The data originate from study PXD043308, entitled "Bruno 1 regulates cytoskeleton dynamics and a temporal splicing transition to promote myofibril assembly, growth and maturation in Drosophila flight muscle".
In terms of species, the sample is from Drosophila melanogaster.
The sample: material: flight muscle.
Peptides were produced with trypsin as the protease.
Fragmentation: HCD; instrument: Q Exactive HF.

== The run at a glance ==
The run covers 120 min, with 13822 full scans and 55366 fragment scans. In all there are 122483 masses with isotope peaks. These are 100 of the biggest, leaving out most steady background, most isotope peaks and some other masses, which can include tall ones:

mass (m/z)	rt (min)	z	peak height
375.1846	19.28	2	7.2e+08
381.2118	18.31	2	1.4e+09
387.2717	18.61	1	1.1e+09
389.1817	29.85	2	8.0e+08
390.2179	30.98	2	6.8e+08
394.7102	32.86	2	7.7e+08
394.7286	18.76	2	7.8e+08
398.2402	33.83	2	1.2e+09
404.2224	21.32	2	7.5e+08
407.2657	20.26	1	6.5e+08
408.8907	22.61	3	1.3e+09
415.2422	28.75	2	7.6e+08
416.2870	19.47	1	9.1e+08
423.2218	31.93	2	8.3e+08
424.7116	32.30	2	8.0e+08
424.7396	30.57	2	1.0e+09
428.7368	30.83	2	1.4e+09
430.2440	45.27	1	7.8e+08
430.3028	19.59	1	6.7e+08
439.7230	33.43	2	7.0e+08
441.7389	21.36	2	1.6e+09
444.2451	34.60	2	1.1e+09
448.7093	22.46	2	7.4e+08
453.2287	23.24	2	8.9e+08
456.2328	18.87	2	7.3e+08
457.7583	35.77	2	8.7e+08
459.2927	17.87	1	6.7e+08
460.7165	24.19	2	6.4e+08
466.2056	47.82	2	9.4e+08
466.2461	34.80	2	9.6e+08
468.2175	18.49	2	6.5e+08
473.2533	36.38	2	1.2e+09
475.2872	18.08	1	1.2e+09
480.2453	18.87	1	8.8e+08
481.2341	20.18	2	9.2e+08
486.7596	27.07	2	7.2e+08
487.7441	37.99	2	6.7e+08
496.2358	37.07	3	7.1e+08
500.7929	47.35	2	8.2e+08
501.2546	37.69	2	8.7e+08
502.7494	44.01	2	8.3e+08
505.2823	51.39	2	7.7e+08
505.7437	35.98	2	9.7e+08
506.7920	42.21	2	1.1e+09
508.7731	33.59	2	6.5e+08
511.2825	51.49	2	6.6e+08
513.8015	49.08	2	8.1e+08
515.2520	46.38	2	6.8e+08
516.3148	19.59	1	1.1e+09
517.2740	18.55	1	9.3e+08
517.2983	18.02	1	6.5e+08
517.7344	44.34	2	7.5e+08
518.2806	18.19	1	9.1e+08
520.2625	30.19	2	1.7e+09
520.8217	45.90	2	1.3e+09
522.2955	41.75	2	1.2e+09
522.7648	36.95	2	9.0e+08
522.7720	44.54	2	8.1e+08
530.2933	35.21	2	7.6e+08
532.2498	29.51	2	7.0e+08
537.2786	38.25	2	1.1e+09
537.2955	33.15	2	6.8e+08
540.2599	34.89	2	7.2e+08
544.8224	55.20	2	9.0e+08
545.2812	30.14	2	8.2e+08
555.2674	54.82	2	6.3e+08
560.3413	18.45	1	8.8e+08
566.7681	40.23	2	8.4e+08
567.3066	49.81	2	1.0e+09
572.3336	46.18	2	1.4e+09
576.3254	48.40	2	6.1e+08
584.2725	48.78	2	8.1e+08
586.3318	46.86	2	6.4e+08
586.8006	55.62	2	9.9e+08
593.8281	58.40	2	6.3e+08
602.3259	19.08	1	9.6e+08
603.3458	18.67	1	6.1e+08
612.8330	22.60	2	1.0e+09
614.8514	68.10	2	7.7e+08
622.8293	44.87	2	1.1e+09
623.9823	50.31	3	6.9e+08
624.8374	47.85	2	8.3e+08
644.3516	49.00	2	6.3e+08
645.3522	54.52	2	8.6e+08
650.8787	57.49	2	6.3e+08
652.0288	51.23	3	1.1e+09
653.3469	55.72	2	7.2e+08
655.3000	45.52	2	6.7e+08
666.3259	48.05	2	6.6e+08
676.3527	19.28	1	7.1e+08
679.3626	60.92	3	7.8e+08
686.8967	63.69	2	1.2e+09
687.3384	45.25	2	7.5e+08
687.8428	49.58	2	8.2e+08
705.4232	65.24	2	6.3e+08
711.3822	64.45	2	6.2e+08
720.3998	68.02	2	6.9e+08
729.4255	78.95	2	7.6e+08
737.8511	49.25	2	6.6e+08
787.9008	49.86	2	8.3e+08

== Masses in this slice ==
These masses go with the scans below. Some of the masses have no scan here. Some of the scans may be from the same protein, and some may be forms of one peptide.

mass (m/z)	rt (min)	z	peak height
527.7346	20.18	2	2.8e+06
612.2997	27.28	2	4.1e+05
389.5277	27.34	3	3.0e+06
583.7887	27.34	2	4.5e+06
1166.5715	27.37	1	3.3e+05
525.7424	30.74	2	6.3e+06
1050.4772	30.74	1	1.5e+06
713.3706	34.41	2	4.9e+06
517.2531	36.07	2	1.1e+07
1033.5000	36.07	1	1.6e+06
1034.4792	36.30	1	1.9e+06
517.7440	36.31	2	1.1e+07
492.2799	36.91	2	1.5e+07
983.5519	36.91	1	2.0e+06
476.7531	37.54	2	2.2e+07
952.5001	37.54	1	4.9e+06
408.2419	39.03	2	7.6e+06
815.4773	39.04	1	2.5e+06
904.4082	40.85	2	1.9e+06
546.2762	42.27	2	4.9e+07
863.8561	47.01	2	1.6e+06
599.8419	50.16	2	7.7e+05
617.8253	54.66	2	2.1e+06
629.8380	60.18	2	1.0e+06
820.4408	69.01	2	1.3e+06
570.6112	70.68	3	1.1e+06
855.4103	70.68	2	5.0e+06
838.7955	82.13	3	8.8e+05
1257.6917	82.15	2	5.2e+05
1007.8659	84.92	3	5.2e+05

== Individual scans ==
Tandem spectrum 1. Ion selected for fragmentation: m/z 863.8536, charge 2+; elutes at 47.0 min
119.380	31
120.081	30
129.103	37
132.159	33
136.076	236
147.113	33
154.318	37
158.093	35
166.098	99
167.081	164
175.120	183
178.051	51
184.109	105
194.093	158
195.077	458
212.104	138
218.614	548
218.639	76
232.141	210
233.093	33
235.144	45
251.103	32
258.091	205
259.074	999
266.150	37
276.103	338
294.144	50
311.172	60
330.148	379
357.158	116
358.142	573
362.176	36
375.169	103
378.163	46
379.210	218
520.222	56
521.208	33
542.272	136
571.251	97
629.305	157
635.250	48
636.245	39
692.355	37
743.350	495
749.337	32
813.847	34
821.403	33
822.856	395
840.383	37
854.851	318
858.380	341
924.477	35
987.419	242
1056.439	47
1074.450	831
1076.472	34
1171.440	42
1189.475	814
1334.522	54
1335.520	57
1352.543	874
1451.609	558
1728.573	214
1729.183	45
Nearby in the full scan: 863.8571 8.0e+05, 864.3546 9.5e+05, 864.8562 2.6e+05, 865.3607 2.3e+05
Ranked matches:
1. QM[Oxidation]VYDSEDNSYFGR | 99%
Source protein: Sodium/potassium-transporting ATPase subunit beta-2 (nrv2, Q24048)
Identified fragments: 120.081 imm(F) | 136.076 imm(Y) | 158.093 y1-NH3 | 175.120 y1 | 212.104 b2-CH4SO | 232.141 y2 | 233.093 int. SY-H2O | 251.103 int. SY | 258.091 b2-H2O | 259.074 b2-NH3 | 276.103 b2 | 311.172 b3-CH4SO | 357.158 b3-H2O | 358.142 b3-NH3 | 375.169 b3 | 379.210 y3 | 520.222 b4-H2O | 521.208 b4-NH3 | 542.272 y4 | 629.305 y5 | 635.250 b5-H2O | 743.350 y6 | 854.851 precursor-H2O^2+ | 858.380 y7 | 987.419 y8 | 1056.439 y9-H2O | 1074.450 y9 | 1189.475 y10 | 1334.522 y11-H2O | 1335.520 y11-NH3 | 1352.543 y11 | 1451.609 y12

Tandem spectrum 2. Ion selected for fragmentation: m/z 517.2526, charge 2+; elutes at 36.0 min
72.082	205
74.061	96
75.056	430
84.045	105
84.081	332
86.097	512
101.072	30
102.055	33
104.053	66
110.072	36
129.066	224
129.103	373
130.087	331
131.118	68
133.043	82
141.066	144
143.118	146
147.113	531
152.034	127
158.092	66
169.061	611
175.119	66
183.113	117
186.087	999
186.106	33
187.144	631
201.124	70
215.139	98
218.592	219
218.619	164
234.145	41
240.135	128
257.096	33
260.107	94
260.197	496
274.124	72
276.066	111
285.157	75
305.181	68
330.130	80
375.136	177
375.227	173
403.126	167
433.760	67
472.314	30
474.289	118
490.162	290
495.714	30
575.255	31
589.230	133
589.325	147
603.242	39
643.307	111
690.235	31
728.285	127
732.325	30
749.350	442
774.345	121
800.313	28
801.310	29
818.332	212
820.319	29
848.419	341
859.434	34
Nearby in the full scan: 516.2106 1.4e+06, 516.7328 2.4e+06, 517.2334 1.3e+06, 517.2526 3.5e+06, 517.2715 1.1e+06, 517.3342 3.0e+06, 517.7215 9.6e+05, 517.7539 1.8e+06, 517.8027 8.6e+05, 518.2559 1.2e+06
Ranked matches:
1. GQVC[Carbamidomethyl]DVDIK | 99%
Source protein: Sodium/potassium-transporting ATPase subunit beta-2 (nrv2, Q24048)
Identified fragments: 72.082 imm(V) | 84.045 imm(Q-NH3) | 84.081 imm(K-NH3) | 86.097 imm(L/I) | 101.072 imm(Q) | 129.103 y1-H2O | 130.087 y1-NH3 | 133.043 imm(C(cam)) | 147.113 y1 | 158.092 a2 | 169.061 b2-NH3 | 186.087 b2 | 260.107 int. VC[Carbamidomethyl] | 260.197 y2 | 276.066 int. C[Carbamidomethyl]D | 285.157 b3 | 330.130 int. DVD | 375.136 int. VC[Carbamidomethyl]D | 375.227 y3 | 474.289 y4 | 490.162 int. C[Carbamidomethyl]DVD | 589.325 y5 | 732.325 y6-NH3 | 749.350 y6 | 848.419 y7

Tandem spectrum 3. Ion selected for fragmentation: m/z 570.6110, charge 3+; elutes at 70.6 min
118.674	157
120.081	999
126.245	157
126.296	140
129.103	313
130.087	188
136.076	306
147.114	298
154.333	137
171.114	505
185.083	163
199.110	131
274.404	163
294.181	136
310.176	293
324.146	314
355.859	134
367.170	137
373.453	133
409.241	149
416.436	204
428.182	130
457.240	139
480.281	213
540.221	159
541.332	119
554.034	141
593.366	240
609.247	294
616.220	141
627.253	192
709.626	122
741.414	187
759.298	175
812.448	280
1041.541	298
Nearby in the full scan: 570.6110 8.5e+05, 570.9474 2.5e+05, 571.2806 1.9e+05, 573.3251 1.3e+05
Ranked matches:
1. HWTDSLDDFLAVYK | 99%
Source protein: Sodium/potassium-transporting ATPase subunit beta-2 (nrv2, Q24048)
Identified fragments: 120.081 imm(F) | 129.103 y1-H2O | 130.087 y1-NH3 | 136.076 imm(Y) | 147.114 y1 | 171.114 int. AV | 310.176 y2 | 324.146 b2 | 409.241 y3 | 428.182 b7^2+ | 480.281 y4 | 540.221 b4 | 593.366 y5 | 609.247 b5-H2O | 627.253 b5

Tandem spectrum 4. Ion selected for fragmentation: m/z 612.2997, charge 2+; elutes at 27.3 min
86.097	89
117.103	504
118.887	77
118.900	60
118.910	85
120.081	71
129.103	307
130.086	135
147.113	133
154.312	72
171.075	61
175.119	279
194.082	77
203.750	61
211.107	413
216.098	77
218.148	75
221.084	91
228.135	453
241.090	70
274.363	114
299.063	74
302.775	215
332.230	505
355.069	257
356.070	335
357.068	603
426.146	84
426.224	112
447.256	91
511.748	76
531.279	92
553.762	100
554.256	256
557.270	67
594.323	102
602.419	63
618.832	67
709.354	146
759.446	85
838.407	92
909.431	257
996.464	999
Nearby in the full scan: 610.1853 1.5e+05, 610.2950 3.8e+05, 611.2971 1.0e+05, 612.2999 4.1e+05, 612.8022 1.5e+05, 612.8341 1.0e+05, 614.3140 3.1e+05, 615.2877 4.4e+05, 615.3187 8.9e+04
Ranked matches:
1. VQSAEDFDK[Carbamidomethyl]K | 75%
Source protein: GEO01508p1 (Dmel\CG8993, Q9W022), if the peptide is right
Identified fragments: 120.081 imm(F) | 129.103 y1-H2O | 130.086 y1-NH3 | 147.113 y1 | 211.107 b2-NH3 | 216.098 int. QS | 228.135 b2 | 332.230 y2 | 447.256 y3 | 553.762 y9-H2O^2+ | 554.256 y9-NH3^2+ | 594.323 y4 | 709.354 y5 | 909.431 y7 | 996.464 y8

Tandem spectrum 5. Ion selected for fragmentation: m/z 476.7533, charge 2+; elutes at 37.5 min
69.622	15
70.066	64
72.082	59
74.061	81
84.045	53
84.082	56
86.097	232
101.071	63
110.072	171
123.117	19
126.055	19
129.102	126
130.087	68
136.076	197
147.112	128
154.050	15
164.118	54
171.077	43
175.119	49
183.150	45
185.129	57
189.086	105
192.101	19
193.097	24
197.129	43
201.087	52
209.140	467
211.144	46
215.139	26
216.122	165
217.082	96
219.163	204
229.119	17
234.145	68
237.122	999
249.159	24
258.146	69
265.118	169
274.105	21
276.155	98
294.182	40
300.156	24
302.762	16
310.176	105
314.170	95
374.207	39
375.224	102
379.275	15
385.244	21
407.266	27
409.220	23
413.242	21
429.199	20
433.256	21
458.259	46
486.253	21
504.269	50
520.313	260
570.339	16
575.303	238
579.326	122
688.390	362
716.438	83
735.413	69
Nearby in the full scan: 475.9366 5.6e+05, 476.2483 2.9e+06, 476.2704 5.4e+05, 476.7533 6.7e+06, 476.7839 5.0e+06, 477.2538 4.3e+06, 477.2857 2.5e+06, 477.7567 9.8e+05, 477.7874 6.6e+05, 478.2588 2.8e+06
Ranked matches:
1. TYIAEVEK | 99%
Source protein: Sodium/potassium-transporting ATPase subunit beta-2 (nrv2, Q24048)
Identified fragments: 72.082 imm(V) | 74.061 a1 | 84.045 imm(E-H2O) | 84.082 imm(K-NH3) | 86.097 imm(L/I) | 129.102 y1-H2O | 130.087 y1-NH3 | 136.076 imm(Y) | 147.112 y1 | 185.129 int. IA | 201.087 int. AE | 229.119 int. EV | 237.122 a2 | 258.146 y2-H2O | 265.118 b2 | 276.155 y2 | 300.156 int. AEV | 314.170 int. IAE | 375.224 y3 | 413.242 int. IAEV | 429.199 int. AEVE | 486.253 y4-H2O | 504.269 y4 | 575.303 y5 | 688.390 y6

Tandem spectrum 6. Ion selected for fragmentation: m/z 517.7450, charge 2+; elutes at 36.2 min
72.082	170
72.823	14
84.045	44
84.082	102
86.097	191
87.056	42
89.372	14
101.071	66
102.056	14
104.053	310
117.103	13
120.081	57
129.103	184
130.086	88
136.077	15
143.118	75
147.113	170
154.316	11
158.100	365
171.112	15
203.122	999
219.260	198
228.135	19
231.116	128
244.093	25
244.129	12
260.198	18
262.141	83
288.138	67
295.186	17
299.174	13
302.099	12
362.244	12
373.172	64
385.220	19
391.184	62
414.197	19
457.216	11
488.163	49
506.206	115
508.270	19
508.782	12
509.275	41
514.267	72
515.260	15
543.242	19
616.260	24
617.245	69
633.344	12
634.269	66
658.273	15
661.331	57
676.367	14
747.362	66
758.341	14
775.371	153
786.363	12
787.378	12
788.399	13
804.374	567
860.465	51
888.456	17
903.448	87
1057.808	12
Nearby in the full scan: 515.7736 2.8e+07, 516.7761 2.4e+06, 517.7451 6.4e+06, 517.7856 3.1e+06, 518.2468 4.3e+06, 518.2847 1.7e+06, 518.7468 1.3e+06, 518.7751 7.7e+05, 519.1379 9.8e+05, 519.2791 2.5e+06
Ranked matches:
1. MVGLQDEDK | 99%
Source protein: GEO01508p1 (Dmel\CG8993, Q9W022)
Identified fragments: 72.082 imm(V) | 84.045 imm(E-H2O) | 84.082 imm(K-NH3) | 86.097 imm(L/I) | 101.071 imm(Q) | 102.056 imm(E) | 104.053 imm(M) | 129.103 y1-H2O | 130.086 y1-NH3 | 143.118 int. GL-CO | 147.113 y1 | 171.112 int. GL | 203.122 a2 | 231.116 b2 | 244.093 int. QD | 244.129 y2-H2O | 262.141 y2 | 288.138 b3 | 299.174 int. GLQ | 373.172 y3-H2O | 391.184 y3 | 414.197 int. GLQD | 488.163 int. QDED | 506.206 y4 | 616.260 y5-H2O | 617.245 y5-NH3 | 634.269 y5 | 747.362 y6 | 786.363 y7-H2O | 804.374 y7 | 903.448 y8

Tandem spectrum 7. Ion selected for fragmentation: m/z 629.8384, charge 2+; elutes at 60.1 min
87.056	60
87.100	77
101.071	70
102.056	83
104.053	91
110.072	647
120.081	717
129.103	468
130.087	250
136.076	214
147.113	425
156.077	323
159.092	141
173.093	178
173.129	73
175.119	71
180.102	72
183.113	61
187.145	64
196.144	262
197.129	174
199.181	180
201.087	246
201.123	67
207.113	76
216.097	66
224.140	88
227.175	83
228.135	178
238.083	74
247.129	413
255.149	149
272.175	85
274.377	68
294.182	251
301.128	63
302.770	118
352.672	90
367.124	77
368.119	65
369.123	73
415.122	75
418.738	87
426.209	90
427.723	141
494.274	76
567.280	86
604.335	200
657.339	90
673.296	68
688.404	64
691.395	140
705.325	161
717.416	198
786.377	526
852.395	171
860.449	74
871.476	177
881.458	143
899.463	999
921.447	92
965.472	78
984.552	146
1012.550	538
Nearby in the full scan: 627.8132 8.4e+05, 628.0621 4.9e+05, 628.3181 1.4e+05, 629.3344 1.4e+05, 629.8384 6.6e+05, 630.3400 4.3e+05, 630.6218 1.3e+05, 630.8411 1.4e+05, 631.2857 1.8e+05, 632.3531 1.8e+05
Ranked matches:
1. IGSVHYELLID | 70%
Source protein: Sodium/potassium-transporting ATPase subunit beta-2 (nrv2, Q24048), if the peptide is right
Identified fragments: 102.056 imm(E) | 110.072 imm(H) | 136.076 imm(Y) | 247.129 y2 | 494.274 b5 | 657.339 b6 | 786.377 b7 | 881.458 b8-H2O | 899.463 b8 | 984.552 a9 | 1012.550 b9

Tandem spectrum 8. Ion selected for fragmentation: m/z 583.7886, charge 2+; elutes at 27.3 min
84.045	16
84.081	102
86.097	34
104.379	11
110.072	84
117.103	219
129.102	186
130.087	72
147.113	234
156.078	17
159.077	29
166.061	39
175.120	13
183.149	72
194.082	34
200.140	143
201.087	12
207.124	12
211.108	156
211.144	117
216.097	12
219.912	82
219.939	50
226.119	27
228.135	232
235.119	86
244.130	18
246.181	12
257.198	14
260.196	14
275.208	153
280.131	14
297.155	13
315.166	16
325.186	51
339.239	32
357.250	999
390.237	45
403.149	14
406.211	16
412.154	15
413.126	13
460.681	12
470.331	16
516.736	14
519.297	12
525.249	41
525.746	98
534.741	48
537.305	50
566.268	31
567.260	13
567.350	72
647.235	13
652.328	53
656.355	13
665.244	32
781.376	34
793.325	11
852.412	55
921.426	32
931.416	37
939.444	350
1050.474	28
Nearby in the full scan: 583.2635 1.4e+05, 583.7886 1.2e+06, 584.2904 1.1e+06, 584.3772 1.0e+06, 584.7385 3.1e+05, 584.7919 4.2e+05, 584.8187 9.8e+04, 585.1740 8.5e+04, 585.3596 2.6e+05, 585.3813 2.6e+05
Ranked matches:
1. VQSAEDFDKK | 99%
Source protein: GEO01508p1 (Dmel\CG8993, Q9W022)
Identified fragments: 84.045 imm(E-H2O) | 84.081 imm(K-NH3) | 129.102 y1-H2O | 130.087 y1-NH3 | 147.113 y1 | 200.140 a2 | 211.108 b2-NH3 | 228.135 b2 | 257.198 y2-H2O | 275.208 y2 | 297.155 b3-H2O | 315.166 b3 | 390.237 y3 | 403.149 int. SAED | 519.297 y4-H2O | 525.249 y9-H2O^2+ | 525.746 y9-NH3^2+ | 537.305 y4 | 652.328 y5 | 781.376 y6 | 852.412 y7 | 921.426 y8-H2O | 939.444 y8 | 1050.474 y9-NH3

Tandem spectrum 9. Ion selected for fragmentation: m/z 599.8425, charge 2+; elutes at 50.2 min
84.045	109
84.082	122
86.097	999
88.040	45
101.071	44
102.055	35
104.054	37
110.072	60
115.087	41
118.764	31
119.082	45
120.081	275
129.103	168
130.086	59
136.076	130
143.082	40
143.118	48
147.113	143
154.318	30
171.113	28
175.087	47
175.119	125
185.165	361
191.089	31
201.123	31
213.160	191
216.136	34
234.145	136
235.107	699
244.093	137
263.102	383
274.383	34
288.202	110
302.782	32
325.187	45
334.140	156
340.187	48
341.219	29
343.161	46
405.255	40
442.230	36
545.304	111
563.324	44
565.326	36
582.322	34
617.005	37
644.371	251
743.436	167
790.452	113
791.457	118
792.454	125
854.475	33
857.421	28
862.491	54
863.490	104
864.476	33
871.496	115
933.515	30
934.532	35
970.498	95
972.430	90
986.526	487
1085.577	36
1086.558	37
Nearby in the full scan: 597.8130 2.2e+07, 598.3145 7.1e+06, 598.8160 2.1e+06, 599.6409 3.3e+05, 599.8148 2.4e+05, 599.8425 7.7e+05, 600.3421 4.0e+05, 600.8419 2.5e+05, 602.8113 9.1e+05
Ranked matches:
1. IVDQVVQELR | 99%
Source protein: Peroxisomal ATPase PEX1 (Pex1, Q9Y090)
Identified fragments: 84.045 imm(E-H2O) | 86.097 imm(L/I) | 88.040 imm(D) | 101.071 imm(Q) | 102.055 imm(E) | 175.119 y1 | 185.165 a2 | 213.160 b2 | 244.093 int. DQ | 288.202 y2 | 343.161 int. VDQ | 442.230 int. VDQV | 545.304 y4 | 644.371 y5 | 743.436 y6 | 854.475 y7-NH3 | 871.496 y7 | 986.526 y8

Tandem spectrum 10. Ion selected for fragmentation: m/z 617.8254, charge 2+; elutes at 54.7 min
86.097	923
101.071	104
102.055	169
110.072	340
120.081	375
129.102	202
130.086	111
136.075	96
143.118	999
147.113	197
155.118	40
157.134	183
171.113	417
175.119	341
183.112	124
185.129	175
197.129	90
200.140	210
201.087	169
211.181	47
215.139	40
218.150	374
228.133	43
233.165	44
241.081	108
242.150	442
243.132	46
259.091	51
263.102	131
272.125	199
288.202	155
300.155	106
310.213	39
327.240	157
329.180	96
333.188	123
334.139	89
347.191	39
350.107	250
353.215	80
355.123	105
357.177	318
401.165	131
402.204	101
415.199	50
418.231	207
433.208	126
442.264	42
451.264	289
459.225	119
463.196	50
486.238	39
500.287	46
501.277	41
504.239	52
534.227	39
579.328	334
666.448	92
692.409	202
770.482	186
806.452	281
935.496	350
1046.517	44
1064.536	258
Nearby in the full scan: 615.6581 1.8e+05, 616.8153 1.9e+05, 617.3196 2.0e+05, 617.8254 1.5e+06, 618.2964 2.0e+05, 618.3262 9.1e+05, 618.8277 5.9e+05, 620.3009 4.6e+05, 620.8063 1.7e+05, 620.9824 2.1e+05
Ranked matches:
1. GLEENLQYLR | 99%
Source protein: MIP14966p (CG14762-RA, D0Z756)
Identified fragments: 86.097 imm(L/I) | 101.071 imm(Q) | 102.055 imm(E) | 136.075 imm(Y) | 143.118 a2 | 171.113 b2 | 175.119 y1 | 200.140 int. NL-CO | 215.139 int. LE-CO | 228.133 int. NL | 241.081 int. EE-H2O | 242.150 int. LQ | 243.132 int. LE | 259.091 int. EE | 288.202 y2 | 300.155 b3 | 357.177 int. ENL | 451.264 y3 | 579.328 y4 | 692.409 y5 | 806.452 y6 | 935.496 y7 | 1046.517 y8-H2O | 1064.536 y8

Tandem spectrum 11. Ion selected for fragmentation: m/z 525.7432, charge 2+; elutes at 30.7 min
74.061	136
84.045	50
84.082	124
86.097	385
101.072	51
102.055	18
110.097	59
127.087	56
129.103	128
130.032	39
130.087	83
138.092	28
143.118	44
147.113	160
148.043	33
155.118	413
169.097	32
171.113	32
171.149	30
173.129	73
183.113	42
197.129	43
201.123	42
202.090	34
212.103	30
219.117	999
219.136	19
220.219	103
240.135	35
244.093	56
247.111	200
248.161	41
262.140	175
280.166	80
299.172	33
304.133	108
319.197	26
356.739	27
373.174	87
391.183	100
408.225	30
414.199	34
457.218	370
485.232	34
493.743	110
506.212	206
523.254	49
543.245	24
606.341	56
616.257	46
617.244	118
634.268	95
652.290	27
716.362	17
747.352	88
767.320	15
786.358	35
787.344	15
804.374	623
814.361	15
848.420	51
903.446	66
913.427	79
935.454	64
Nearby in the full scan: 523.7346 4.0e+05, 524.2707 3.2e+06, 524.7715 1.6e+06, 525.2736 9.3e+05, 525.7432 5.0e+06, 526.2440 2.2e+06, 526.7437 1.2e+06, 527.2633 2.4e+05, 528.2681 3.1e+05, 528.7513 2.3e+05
Relative to scan 6, the neutral mass is about 16.00 Da heavier. The peaks in common include scan 6's y1, y2, y3, y4, y5, y6, y7 and y8. Moved by the same mass: that scan's b2 to 247.111, b3 to 304.133.
Ranked matches:
1. M[Oxidation]VGLQDEDK | 99%
Source protein: GEO01508p1 (Dmel\CG8993, Q9W022)
Identified fragments: 84.045 imm(E-H2O) | 84.082 imm(K-NH3) | 86.097 imm(L/I) | 101.072 imm(Q) | 102.055 imm(E) | 129.103 y1-H2O | 130.087 y1-NH3 | 143.118 int. GL-CO | 147.113 y1 | 171.113 int. GL | 183.113 b2-CH4SO | 219.117 a2 | 240.135 b3-CH4SO | 244.093 int. QD | 247.111 b2 | 262.140 y2 | 299.172 int. GLQ | 304.133 b3 | 373.174 y3-H2O | 391.183 y3 | 414.199 int. GLQD | 493.743 precursor-CH4SO^2+ | 506.212 y4 | 616.257 y5-H2O | 617.244 y5-NH3 | 634.268 y5 | 747.352 y6 | 786.358 y7-H2O | 787.344 y7-NH3 | 804.374 y7 | 903.446 y8

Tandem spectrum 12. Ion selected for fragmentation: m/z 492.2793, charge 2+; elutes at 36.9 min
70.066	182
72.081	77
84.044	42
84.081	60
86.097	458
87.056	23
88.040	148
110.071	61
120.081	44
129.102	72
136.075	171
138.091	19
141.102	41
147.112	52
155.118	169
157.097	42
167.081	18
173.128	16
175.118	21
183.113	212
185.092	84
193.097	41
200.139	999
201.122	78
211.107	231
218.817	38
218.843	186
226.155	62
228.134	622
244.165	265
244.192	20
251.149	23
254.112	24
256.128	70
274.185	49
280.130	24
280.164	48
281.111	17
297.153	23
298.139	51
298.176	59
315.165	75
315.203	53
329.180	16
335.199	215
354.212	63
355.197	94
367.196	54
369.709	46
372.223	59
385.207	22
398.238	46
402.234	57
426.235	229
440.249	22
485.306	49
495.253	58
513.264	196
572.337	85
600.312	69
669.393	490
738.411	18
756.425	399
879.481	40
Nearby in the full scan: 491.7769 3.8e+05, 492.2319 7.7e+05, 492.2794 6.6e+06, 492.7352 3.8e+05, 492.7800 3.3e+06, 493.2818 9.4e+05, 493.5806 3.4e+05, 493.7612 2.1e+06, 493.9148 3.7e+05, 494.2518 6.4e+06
Ranked matches:
1. NLSPSLQPK | 99%
Source protein: HDC05827 (Dmel\CG34228, Q6IGN6)
Identified fragments: 70.066 imm(P) | 84.044 imm(Q-NH3) | 84.081 imm(K-NH3) | 86.097 imm(L/I) | 87.056 a1 | 129.102 y1-H2O | 147.112 y1 | 157.097 int. SP-CO | 167.081 int. SP-H2O | 173.128 int. LS-CO | 183.113 int. LS-H2O | 185.092 int. SP | 200.139 a2 | 201.122 int. LS | 211.107 b2-NH3 | 226.155 y2-H2O | 228.134 b2 | 244.165 y2 | 280.164 int. LSP-H2O | 297.153 b3-H2O | 298.139 b3-NH3 | 298.176 int. LSP | 315.165 b3 | 329.180 int. SLQ | 335.199 y6^2+ | 354.212 y3-H2O | 355.197 y3-NH3 | 369.709 y7-H2O^2+ | 372.223 y3 | 385.207 int. LSPS | 426.235 int. PSLQ | 485.306 y4 | 572.337 y5 | 669.393 y6 | 738.411 y7-H2O | 756.425 y7

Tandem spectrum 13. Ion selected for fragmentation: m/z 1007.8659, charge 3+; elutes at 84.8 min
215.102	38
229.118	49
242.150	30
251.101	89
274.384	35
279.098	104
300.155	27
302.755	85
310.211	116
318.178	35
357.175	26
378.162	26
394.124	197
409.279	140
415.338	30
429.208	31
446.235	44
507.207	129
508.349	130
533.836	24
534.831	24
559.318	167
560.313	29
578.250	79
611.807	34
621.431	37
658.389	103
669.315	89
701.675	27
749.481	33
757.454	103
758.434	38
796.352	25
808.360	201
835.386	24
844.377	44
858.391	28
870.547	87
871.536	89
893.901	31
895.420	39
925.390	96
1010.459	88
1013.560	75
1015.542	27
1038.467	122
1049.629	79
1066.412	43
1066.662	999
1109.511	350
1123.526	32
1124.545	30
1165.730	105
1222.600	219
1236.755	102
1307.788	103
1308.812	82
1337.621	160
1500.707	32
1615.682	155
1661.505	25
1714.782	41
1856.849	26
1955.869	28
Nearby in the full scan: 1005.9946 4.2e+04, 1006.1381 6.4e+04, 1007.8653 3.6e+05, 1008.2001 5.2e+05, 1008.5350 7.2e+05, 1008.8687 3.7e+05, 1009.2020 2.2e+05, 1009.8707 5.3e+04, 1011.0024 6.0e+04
Ranked matches:
1. VDIDEHSELALDYDVAAVPVLVVLQNGK | 99%
Source protein: GEO01508p1 (Dmel\CG8993, Q9W022)
Identified fragments: 215.102 b2 | 229.118 int. DI | 242.150 int. LQ | 251.101 int. DY-CO | 279.098 int. DY | 300.155 int. ALD | 310.211 int. PVL | 318.178 y3 | 357.175 int. DVAA | 394.124 int. DYD | 409.279 int. VPVL | 429.208 y4-NH3 | 446.235 y4 | 507.207 int. LDYD | 508.349 int. PVLVV | 533.836 y10^2+ | 559.318 y5 | 611.807 b11^2+ | 621.431 int. PVLVVL | 658.389 y6 | 669.315 b12^2+ | 757.454 y7 | 796.352 b7 | 808.360 b14^2+ | 870.547 y8 | 925.390 b8 | 1038.467 b9 | 1049.629 y10-NH3 | 1066.662 y10 | 1109.511 b10 | 1165.730 y11 | 1222.600 b11 | 1236.755 y12 | 1307.788 y13 | 1337.621 b12 | 1500.707 b13 | 1714.782 b15 | 1856.849 b17

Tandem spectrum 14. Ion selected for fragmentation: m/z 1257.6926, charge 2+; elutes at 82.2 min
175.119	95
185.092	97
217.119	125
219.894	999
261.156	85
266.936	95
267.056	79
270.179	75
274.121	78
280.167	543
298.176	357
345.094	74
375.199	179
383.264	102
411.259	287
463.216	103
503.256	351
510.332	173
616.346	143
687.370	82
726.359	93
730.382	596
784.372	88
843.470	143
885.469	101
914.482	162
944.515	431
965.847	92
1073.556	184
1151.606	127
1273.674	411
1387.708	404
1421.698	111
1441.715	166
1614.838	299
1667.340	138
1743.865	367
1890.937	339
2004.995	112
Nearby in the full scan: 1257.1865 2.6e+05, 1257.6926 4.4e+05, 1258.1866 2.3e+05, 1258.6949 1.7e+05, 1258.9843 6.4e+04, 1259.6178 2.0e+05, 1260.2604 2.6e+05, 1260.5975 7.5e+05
Ranked matches:
1. VLPSLLFENLNSLETLNLQNNK picked at isotope +1 | 99%
Source protein: MIP14966p (CG14762-RA, D0Z756)
Identified fragments: 185.092 int. PS | 261.156 y2 | 280.167 int. LPS-H2O | 298.176 int. LPS | 375.199 y3 | 411.259 int. LPSL | 503.256 y4 | 510.332 b5 | 616.346 y5 | 687.370 int. PSLLFE | 730.382 y6 | 843.470 y7 | 944.515 y8 | 1073.556 y9 | 1273.674 y11 | 1387.708 y12 | 1614.838 y14 | 1743.865 y15 | 1890.937 y16

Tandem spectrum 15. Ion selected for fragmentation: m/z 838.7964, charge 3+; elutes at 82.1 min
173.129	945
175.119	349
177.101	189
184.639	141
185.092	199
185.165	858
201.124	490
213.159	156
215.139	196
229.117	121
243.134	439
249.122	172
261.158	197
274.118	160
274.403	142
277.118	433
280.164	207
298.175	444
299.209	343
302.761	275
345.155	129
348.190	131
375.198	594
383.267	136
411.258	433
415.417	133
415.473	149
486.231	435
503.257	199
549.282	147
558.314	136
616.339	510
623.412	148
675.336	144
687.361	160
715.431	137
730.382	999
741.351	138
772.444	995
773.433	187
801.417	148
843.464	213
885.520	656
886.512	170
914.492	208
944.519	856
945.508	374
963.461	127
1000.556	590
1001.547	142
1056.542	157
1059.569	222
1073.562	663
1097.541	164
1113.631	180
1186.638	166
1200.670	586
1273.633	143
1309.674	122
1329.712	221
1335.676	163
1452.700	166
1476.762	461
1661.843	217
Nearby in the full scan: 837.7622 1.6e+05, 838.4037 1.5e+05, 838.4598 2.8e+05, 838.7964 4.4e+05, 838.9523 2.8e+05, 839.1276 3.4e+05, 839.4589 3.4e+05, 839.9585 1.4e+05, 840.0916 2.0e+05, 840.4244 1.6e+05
Ranked matches:
1. VLPSLLFENLNSLETLNLQNNK picked at isotope +1 | 95%
Source protein: MIP14966p (CG14762-RA, D0Z756)
Identified fragments: 185.165 a2 | 213.159 b2 | 261.158 y2 | 280.164 int. LPS-H2O | 298.175 int. LPS | 375.198 y3 | 411.258 int. LPSL | 486.231 y4-NH3 | 503.257 y4 | 616.339 y5 | 623.412 b6 | 730.382 y6 | 843.464 y7 | 944.519 y8 | 1056.542 y9-NH3 | 1073.562 y9 | 1186.638 y10

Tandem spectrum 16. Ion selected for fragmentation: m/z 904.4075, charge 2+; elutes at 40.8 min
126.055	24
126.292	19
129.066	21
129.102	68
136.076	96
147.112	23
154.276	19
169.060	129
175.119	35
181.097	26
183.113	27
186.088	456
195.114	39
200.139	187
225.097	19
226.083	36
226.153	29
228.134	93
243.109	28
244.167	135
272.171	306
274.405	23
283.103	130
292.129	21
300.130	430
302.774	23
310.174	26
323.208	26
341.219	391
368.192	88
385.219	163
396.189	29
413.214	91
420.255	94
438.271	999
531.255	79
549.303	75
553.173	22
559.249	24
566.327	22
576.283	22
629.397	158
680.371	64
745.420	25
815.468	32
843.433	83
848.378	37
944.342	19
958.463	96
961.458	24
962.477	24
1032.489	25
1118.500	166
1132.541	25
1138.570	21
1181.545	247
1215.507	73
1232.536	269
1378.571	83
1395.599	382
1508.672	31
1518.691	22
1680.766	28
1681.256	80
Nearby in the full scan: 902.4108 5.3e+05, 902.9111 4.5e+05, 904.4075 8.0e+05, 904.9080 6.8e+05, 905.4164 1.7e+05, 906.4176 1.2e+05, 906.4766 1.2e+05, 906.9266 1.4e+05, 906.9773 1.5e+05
Ranked matches:
1. GQNIYNC[Carbamidomethyl]DYNQPPPK | 99%
Source protein: Sodium/potassium-transporting ATPase subunit beta-2 (nrv2, Q24048)
Identified fragments: 129.102 y1-H2O | 136.076 imm(Y) | 147.112 y1 | 169.060 b2-NH3 | 186.088 b2 | 195.114 int. PP | 200.139 int. NI-CO | 226.153 y2-H2O | 228.134 int. NI | 243.109 int. QN | 244.167 y2 | 283.103 b3-NH3 | 300.130 b3 | 323.208 y3-H2O | 341.219 y3 | 385.219 a4 | 396.189 b4-NH3 | 413.214 b4 | 438.271 y4 | 549.303 y5-NH3 | 553.173 int. YNC[Carbamidomethyl]D | 559.249 b5-NH3 | 566.327 y5 | 576.283 b5 | 680.371 y6 | 843.433 y7 | 958.463 y8 | 1118.500 y9 | 1215.507 y10-NH3 | 1232.536 y10 | 1378.571 y11-NH3 | 1395.599 y11 | 1508.672 y12

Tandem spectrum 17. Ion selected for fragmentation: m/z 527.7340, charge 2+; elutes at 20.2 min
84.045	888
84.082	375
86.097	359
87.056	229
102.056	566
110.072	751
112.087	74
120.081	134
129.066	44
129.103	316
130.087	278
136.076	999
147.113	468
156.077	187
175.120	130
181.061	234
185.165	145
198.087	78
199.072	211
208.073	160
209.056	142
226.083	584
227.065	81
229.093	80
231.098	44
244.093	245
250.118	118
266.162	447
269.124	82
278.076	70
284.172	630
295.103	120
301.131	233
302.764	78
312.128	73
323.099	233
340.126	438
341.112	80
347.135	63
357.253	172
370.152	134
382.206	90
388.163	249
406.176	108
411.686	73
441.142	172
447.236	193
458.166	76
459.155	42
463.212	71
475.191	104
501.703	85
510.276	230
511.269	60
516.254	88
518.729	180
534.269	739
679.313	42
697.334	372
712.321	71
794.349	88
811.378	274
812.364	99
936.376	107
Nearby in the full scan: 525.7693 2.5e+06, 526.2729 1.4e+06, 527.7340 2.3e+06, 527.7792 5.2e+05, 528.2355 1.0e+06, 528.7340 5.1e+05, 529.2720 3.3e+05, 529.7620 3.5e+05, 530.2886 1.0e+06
Ranked matches:
1. ENNYSYHK | 99%
Source protein: Sodium/potassium-transporting ATPase subunit beta-2 (nrv2, Q24048)
Identified fragments: 84.045 imm(E-H2O) | 84.082 imm(K-NH3) | 87.056 imm(N) | 102.056 a1 | 110.072 imm(H) | 129.103 y1-H2O | 130.087 y1-NH3 | 136.076 imm(Y) | 147.113 y1 | 226.083 b2-H2O | 227.065 b2-NH3 | 229.093 int. NN | 244.093 b2 | 266.162 y2-H2O | 284.172 y2 | 301.131 int. YH | 340.126 b3-H2O | 341.112 b3-NH3 | 370.152 int. SYH-H2O | 388.163 int. SYH | 447.236 y3 | 463.212 y7^2+ | 516.254 y4-H2O | 518.729 precursor-H2O^2+ | 534.269 y4 | 697.334 y5 | 794.349 y6-NH3 | 811.378 y6

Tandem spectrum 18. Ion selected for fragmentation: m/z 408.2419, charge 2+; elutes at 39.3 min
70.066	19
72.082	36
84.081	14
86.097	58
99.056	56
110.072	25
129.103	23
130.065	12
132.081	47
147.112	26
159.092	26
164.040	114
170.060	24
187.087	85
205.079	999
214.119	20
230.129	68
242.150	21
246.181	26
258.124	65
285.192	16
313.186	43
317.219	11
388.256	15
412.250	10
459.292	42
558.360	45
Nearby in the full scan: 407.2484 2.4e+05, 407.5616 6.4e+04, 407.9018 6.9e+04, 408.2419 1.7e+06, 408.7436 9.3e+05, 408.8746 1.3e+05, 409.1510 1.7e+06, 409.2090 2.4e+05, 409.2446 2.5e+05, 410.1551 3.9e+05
Ranked matches:
1. AWVAAAVK | 99%
Source protein: GEO01508p1 (Dmel\CG8993, Q9W022)
Identified fragments: 72.082 imm(V) | 84.081 imm(K-NH3) | 129.103 y1-H2O | 147.112 y1 | 159.092 imm(W) | 230.129 a2 | 246.181 y2 | 258.124 b2 | 317.219 y3 | 388.256 y4 | 459.292 y5 | 558.360 y6

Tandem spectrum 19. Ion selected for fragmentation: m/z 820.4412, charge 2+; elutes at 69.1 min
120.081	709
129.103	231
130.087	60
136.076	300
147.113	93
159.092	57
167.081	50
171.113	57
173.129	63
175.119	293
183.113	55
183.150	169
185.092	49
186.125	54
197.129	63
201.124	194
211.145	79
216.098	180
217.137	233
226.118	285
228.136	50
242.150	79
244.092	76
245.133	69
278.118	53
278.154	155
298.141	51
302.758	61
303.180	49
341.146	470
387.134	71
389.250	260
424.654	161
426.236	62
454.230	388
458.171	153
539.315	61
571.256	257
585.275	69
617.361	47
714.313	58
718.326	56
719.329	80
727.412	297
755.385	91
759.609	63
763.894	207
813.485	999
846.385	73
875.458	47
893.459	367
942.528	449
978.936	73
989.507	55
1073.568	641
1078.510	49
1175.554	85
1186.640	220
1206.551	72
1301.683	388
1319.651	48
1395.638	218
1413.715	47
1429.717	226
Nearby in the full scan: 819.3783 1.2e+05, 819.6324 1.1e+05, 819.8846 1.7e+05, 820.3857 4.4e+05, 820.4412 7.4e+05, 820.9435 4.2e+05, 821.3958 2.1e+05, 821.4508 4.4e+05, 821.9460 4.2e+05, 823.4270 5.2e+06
Ranked matches:
1. IPQDIMEPVIDTLR | 99%
Source protein: MIP14966p (CG14762-RA, D0Z756)
Identified fragments: 175.119 y1 | 183.150 a2 | 197.129 int. PV | 211.145 b2 | 216.098 int. QD-CO | 217.137 int. IM-CO | 226.118 int. PQ | 244.092 int. QD | 245.133 int. IM | 341.146 int. PQD | 389.250 y3 | 426.236 a4 | 454.230 b4 | 585.275 int. PQDIM | 617.361 y5 | 714.313 int. PQDIME | 755.385 y13-NH3^2+ | 763.894 y13^2+ | 813.485 y7 | 942.528 y8 | 1073.568 y9 | 1186.640 y10 | 1301.683 y11 | 1429.717 y12

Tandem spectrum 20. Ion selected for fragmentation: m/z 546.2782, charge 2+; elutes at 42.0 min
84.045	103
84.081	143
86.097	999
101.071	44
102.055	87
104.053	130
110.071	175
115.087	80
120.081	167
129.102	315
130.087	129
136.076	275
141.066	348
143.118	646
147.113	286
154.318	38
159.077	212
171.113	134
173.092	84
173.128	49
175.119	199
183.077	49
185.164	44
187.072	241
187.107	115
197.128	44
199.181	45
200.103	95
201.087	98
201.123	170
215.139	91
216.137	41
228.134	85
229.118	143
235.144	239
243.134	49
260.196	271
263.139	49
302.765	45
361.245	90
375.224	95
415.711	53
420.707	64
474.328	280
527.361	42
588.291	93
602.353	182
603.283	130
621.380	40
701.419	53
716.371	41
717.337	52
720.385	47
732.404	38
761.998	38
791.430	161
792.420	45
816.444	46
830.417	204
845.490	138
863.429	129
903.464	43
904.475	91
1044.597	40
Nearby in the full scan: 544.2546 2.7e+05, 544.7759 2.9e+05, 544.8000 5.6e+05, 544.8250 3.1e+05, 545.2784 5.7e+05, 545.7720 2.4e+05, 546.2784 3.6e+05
Ranked matches:
1. VEFLGEQNR | 70%
Source protein: Small ribosomal subunit protein eS28 (RpS28b, Q9W334), if the peptide is right
Identified fragments: 84.045 imm(E-H2O) | 86.097 imm(L/I) | 101.071 imm(Q) | 102.055 imm(E) | 120.081 imm(F) | 175.119 y1 | 201.123 a2 | 229.118 b2 | 603.283 y5 | 716.371 y6 | 863.429 y7
Likely interfering peptide: ADSDVNIDLK, charge 2, m/z 545.27; its peaks: 147.113 y1 | 187.072 b2 | 260.196 y2 | 375.224 y3 | 602.353 y5 | 701.419 y6 | 816.444 y7

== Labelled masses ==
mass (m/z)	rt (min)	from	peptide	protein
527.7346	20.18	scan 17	ENNYSYHK	nrv2
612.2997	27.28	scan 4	VQSAEDFDK[Carbamidomethyl]K (uncertain)	GEO01508p1 (Q9W022), if the peptide is right
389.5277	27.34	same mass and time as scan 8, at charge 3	VQSAEDFDKK	GEO01508p1 (Q9W022)
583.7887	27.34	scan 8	VQSAEDFDKK	GEO01508p1 (Q9W022)
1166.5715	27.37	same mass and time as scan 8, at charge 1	VQSAEDFDKK	GEO01508p1 (Q9W022)
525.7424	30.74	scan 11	M[Oxidation]VGLQDEDK	GEO01508p1 (Q9W022)
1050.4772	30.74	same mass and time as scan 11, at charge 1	M[Oxidation]VGLQDEDK	GEO01508p1 (Q9W022)
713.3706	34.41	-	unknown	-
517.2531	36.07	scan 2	GQVC[Carbamidomethyl]DVDIK	nrv2
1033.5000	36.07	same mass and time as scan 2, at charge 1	GQVC[Carbamidomethyl]DVDIK	nrv2
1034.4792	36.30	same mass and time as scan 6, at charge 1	MVGLQDEDK	GEO01508p1 (Q9W022)
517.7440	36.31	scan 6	MVGLQDEDK	GEO01508p1 (Q9W022)
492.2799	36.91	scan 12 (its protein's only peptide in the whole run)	NLSPSLQPK	HDC05827 (Q6IGN6) (rests on one peptide)
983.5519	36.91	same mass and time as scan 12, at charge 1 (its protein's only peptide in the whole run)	NLSPSLQPK	HDC05827 (Q6IGN6) (rests on one peptide)
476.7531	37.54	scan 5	TYIAEVEK	nrv2
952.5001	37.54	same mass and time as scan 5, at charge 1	TYIAEVEK	nrv2
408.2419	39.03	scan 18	AWVAAAVK	GEO01508p1 (Q9W022)
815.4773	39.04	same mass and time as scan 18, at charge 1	AWVAAAVK	GEO01508p1 (Q9W022)
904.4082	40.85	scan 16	GQNIYNC[Carbamidomethyl]DYNQPPPK	nrv2
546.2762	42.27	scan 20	VEFLGEQNR (uncertain)	RpS28b, if the peptide is right
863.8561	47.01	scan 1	QM[Oxidation]VYDSEDNSYFGR	nrv2
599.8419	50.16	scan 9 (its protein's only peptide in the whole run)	IVDQVVQELR	Pex1 (rests on one peptide)
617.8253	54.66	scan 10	GLEENLQYLR	MIP14966p (D0Z756)
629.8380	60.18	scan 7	IGSVHYELLID (uncertain)	nrv2, if the peptide is right
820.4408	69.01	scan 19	IPQDIMEPVIDTLR	MIP14966p (D0Z756)
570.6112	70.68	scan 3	HWTDSLDDFLAVYK	nrv2
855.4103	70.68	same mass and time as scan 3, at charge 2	HWTDSLDDFLAVYK	nrv2
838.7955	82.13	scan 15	VLPSLLFENLNSLETLNLQNNK picked at isotope +1	MIP14966p (D0Z756)
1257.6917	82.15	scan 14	VLPSLLFENLNSLETLNLQNNK picked at isotope +1	MIP14966p (D0Z756)
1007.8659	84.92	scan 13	VDIDEHSELALDYDVAAVPVLVVLQNGK	GEO01508p1 (Q9W022)

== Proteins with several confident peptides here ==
- Scans 1, 2, 3, 5, 16 and 17: 6 peptides of Sodium/potassium-transporting ATPase subunit beta-2 (nrv2, Q24048). These scans cover residues 30-43, 125-138, 147-170, 178-185 and 221-228 of its 323 residues. Scan 7 may belong here too.
- Scans 6, 8, 11, 13 and 18: 4 peptides of GEO01508p1 (Dmel\CG8993, Q9W022). These scans cover residues 37-46, 89-116, 121-129 and 132-139 of its 142 residues. Scan 4 may belong here too.
- Scans 10, 14, 15 and 19: 3 peptides of MIP14966p (CG14762-RA, D0Z756). These scans cover residues 296-305, 362-383 and 387-400 of its 498 residues.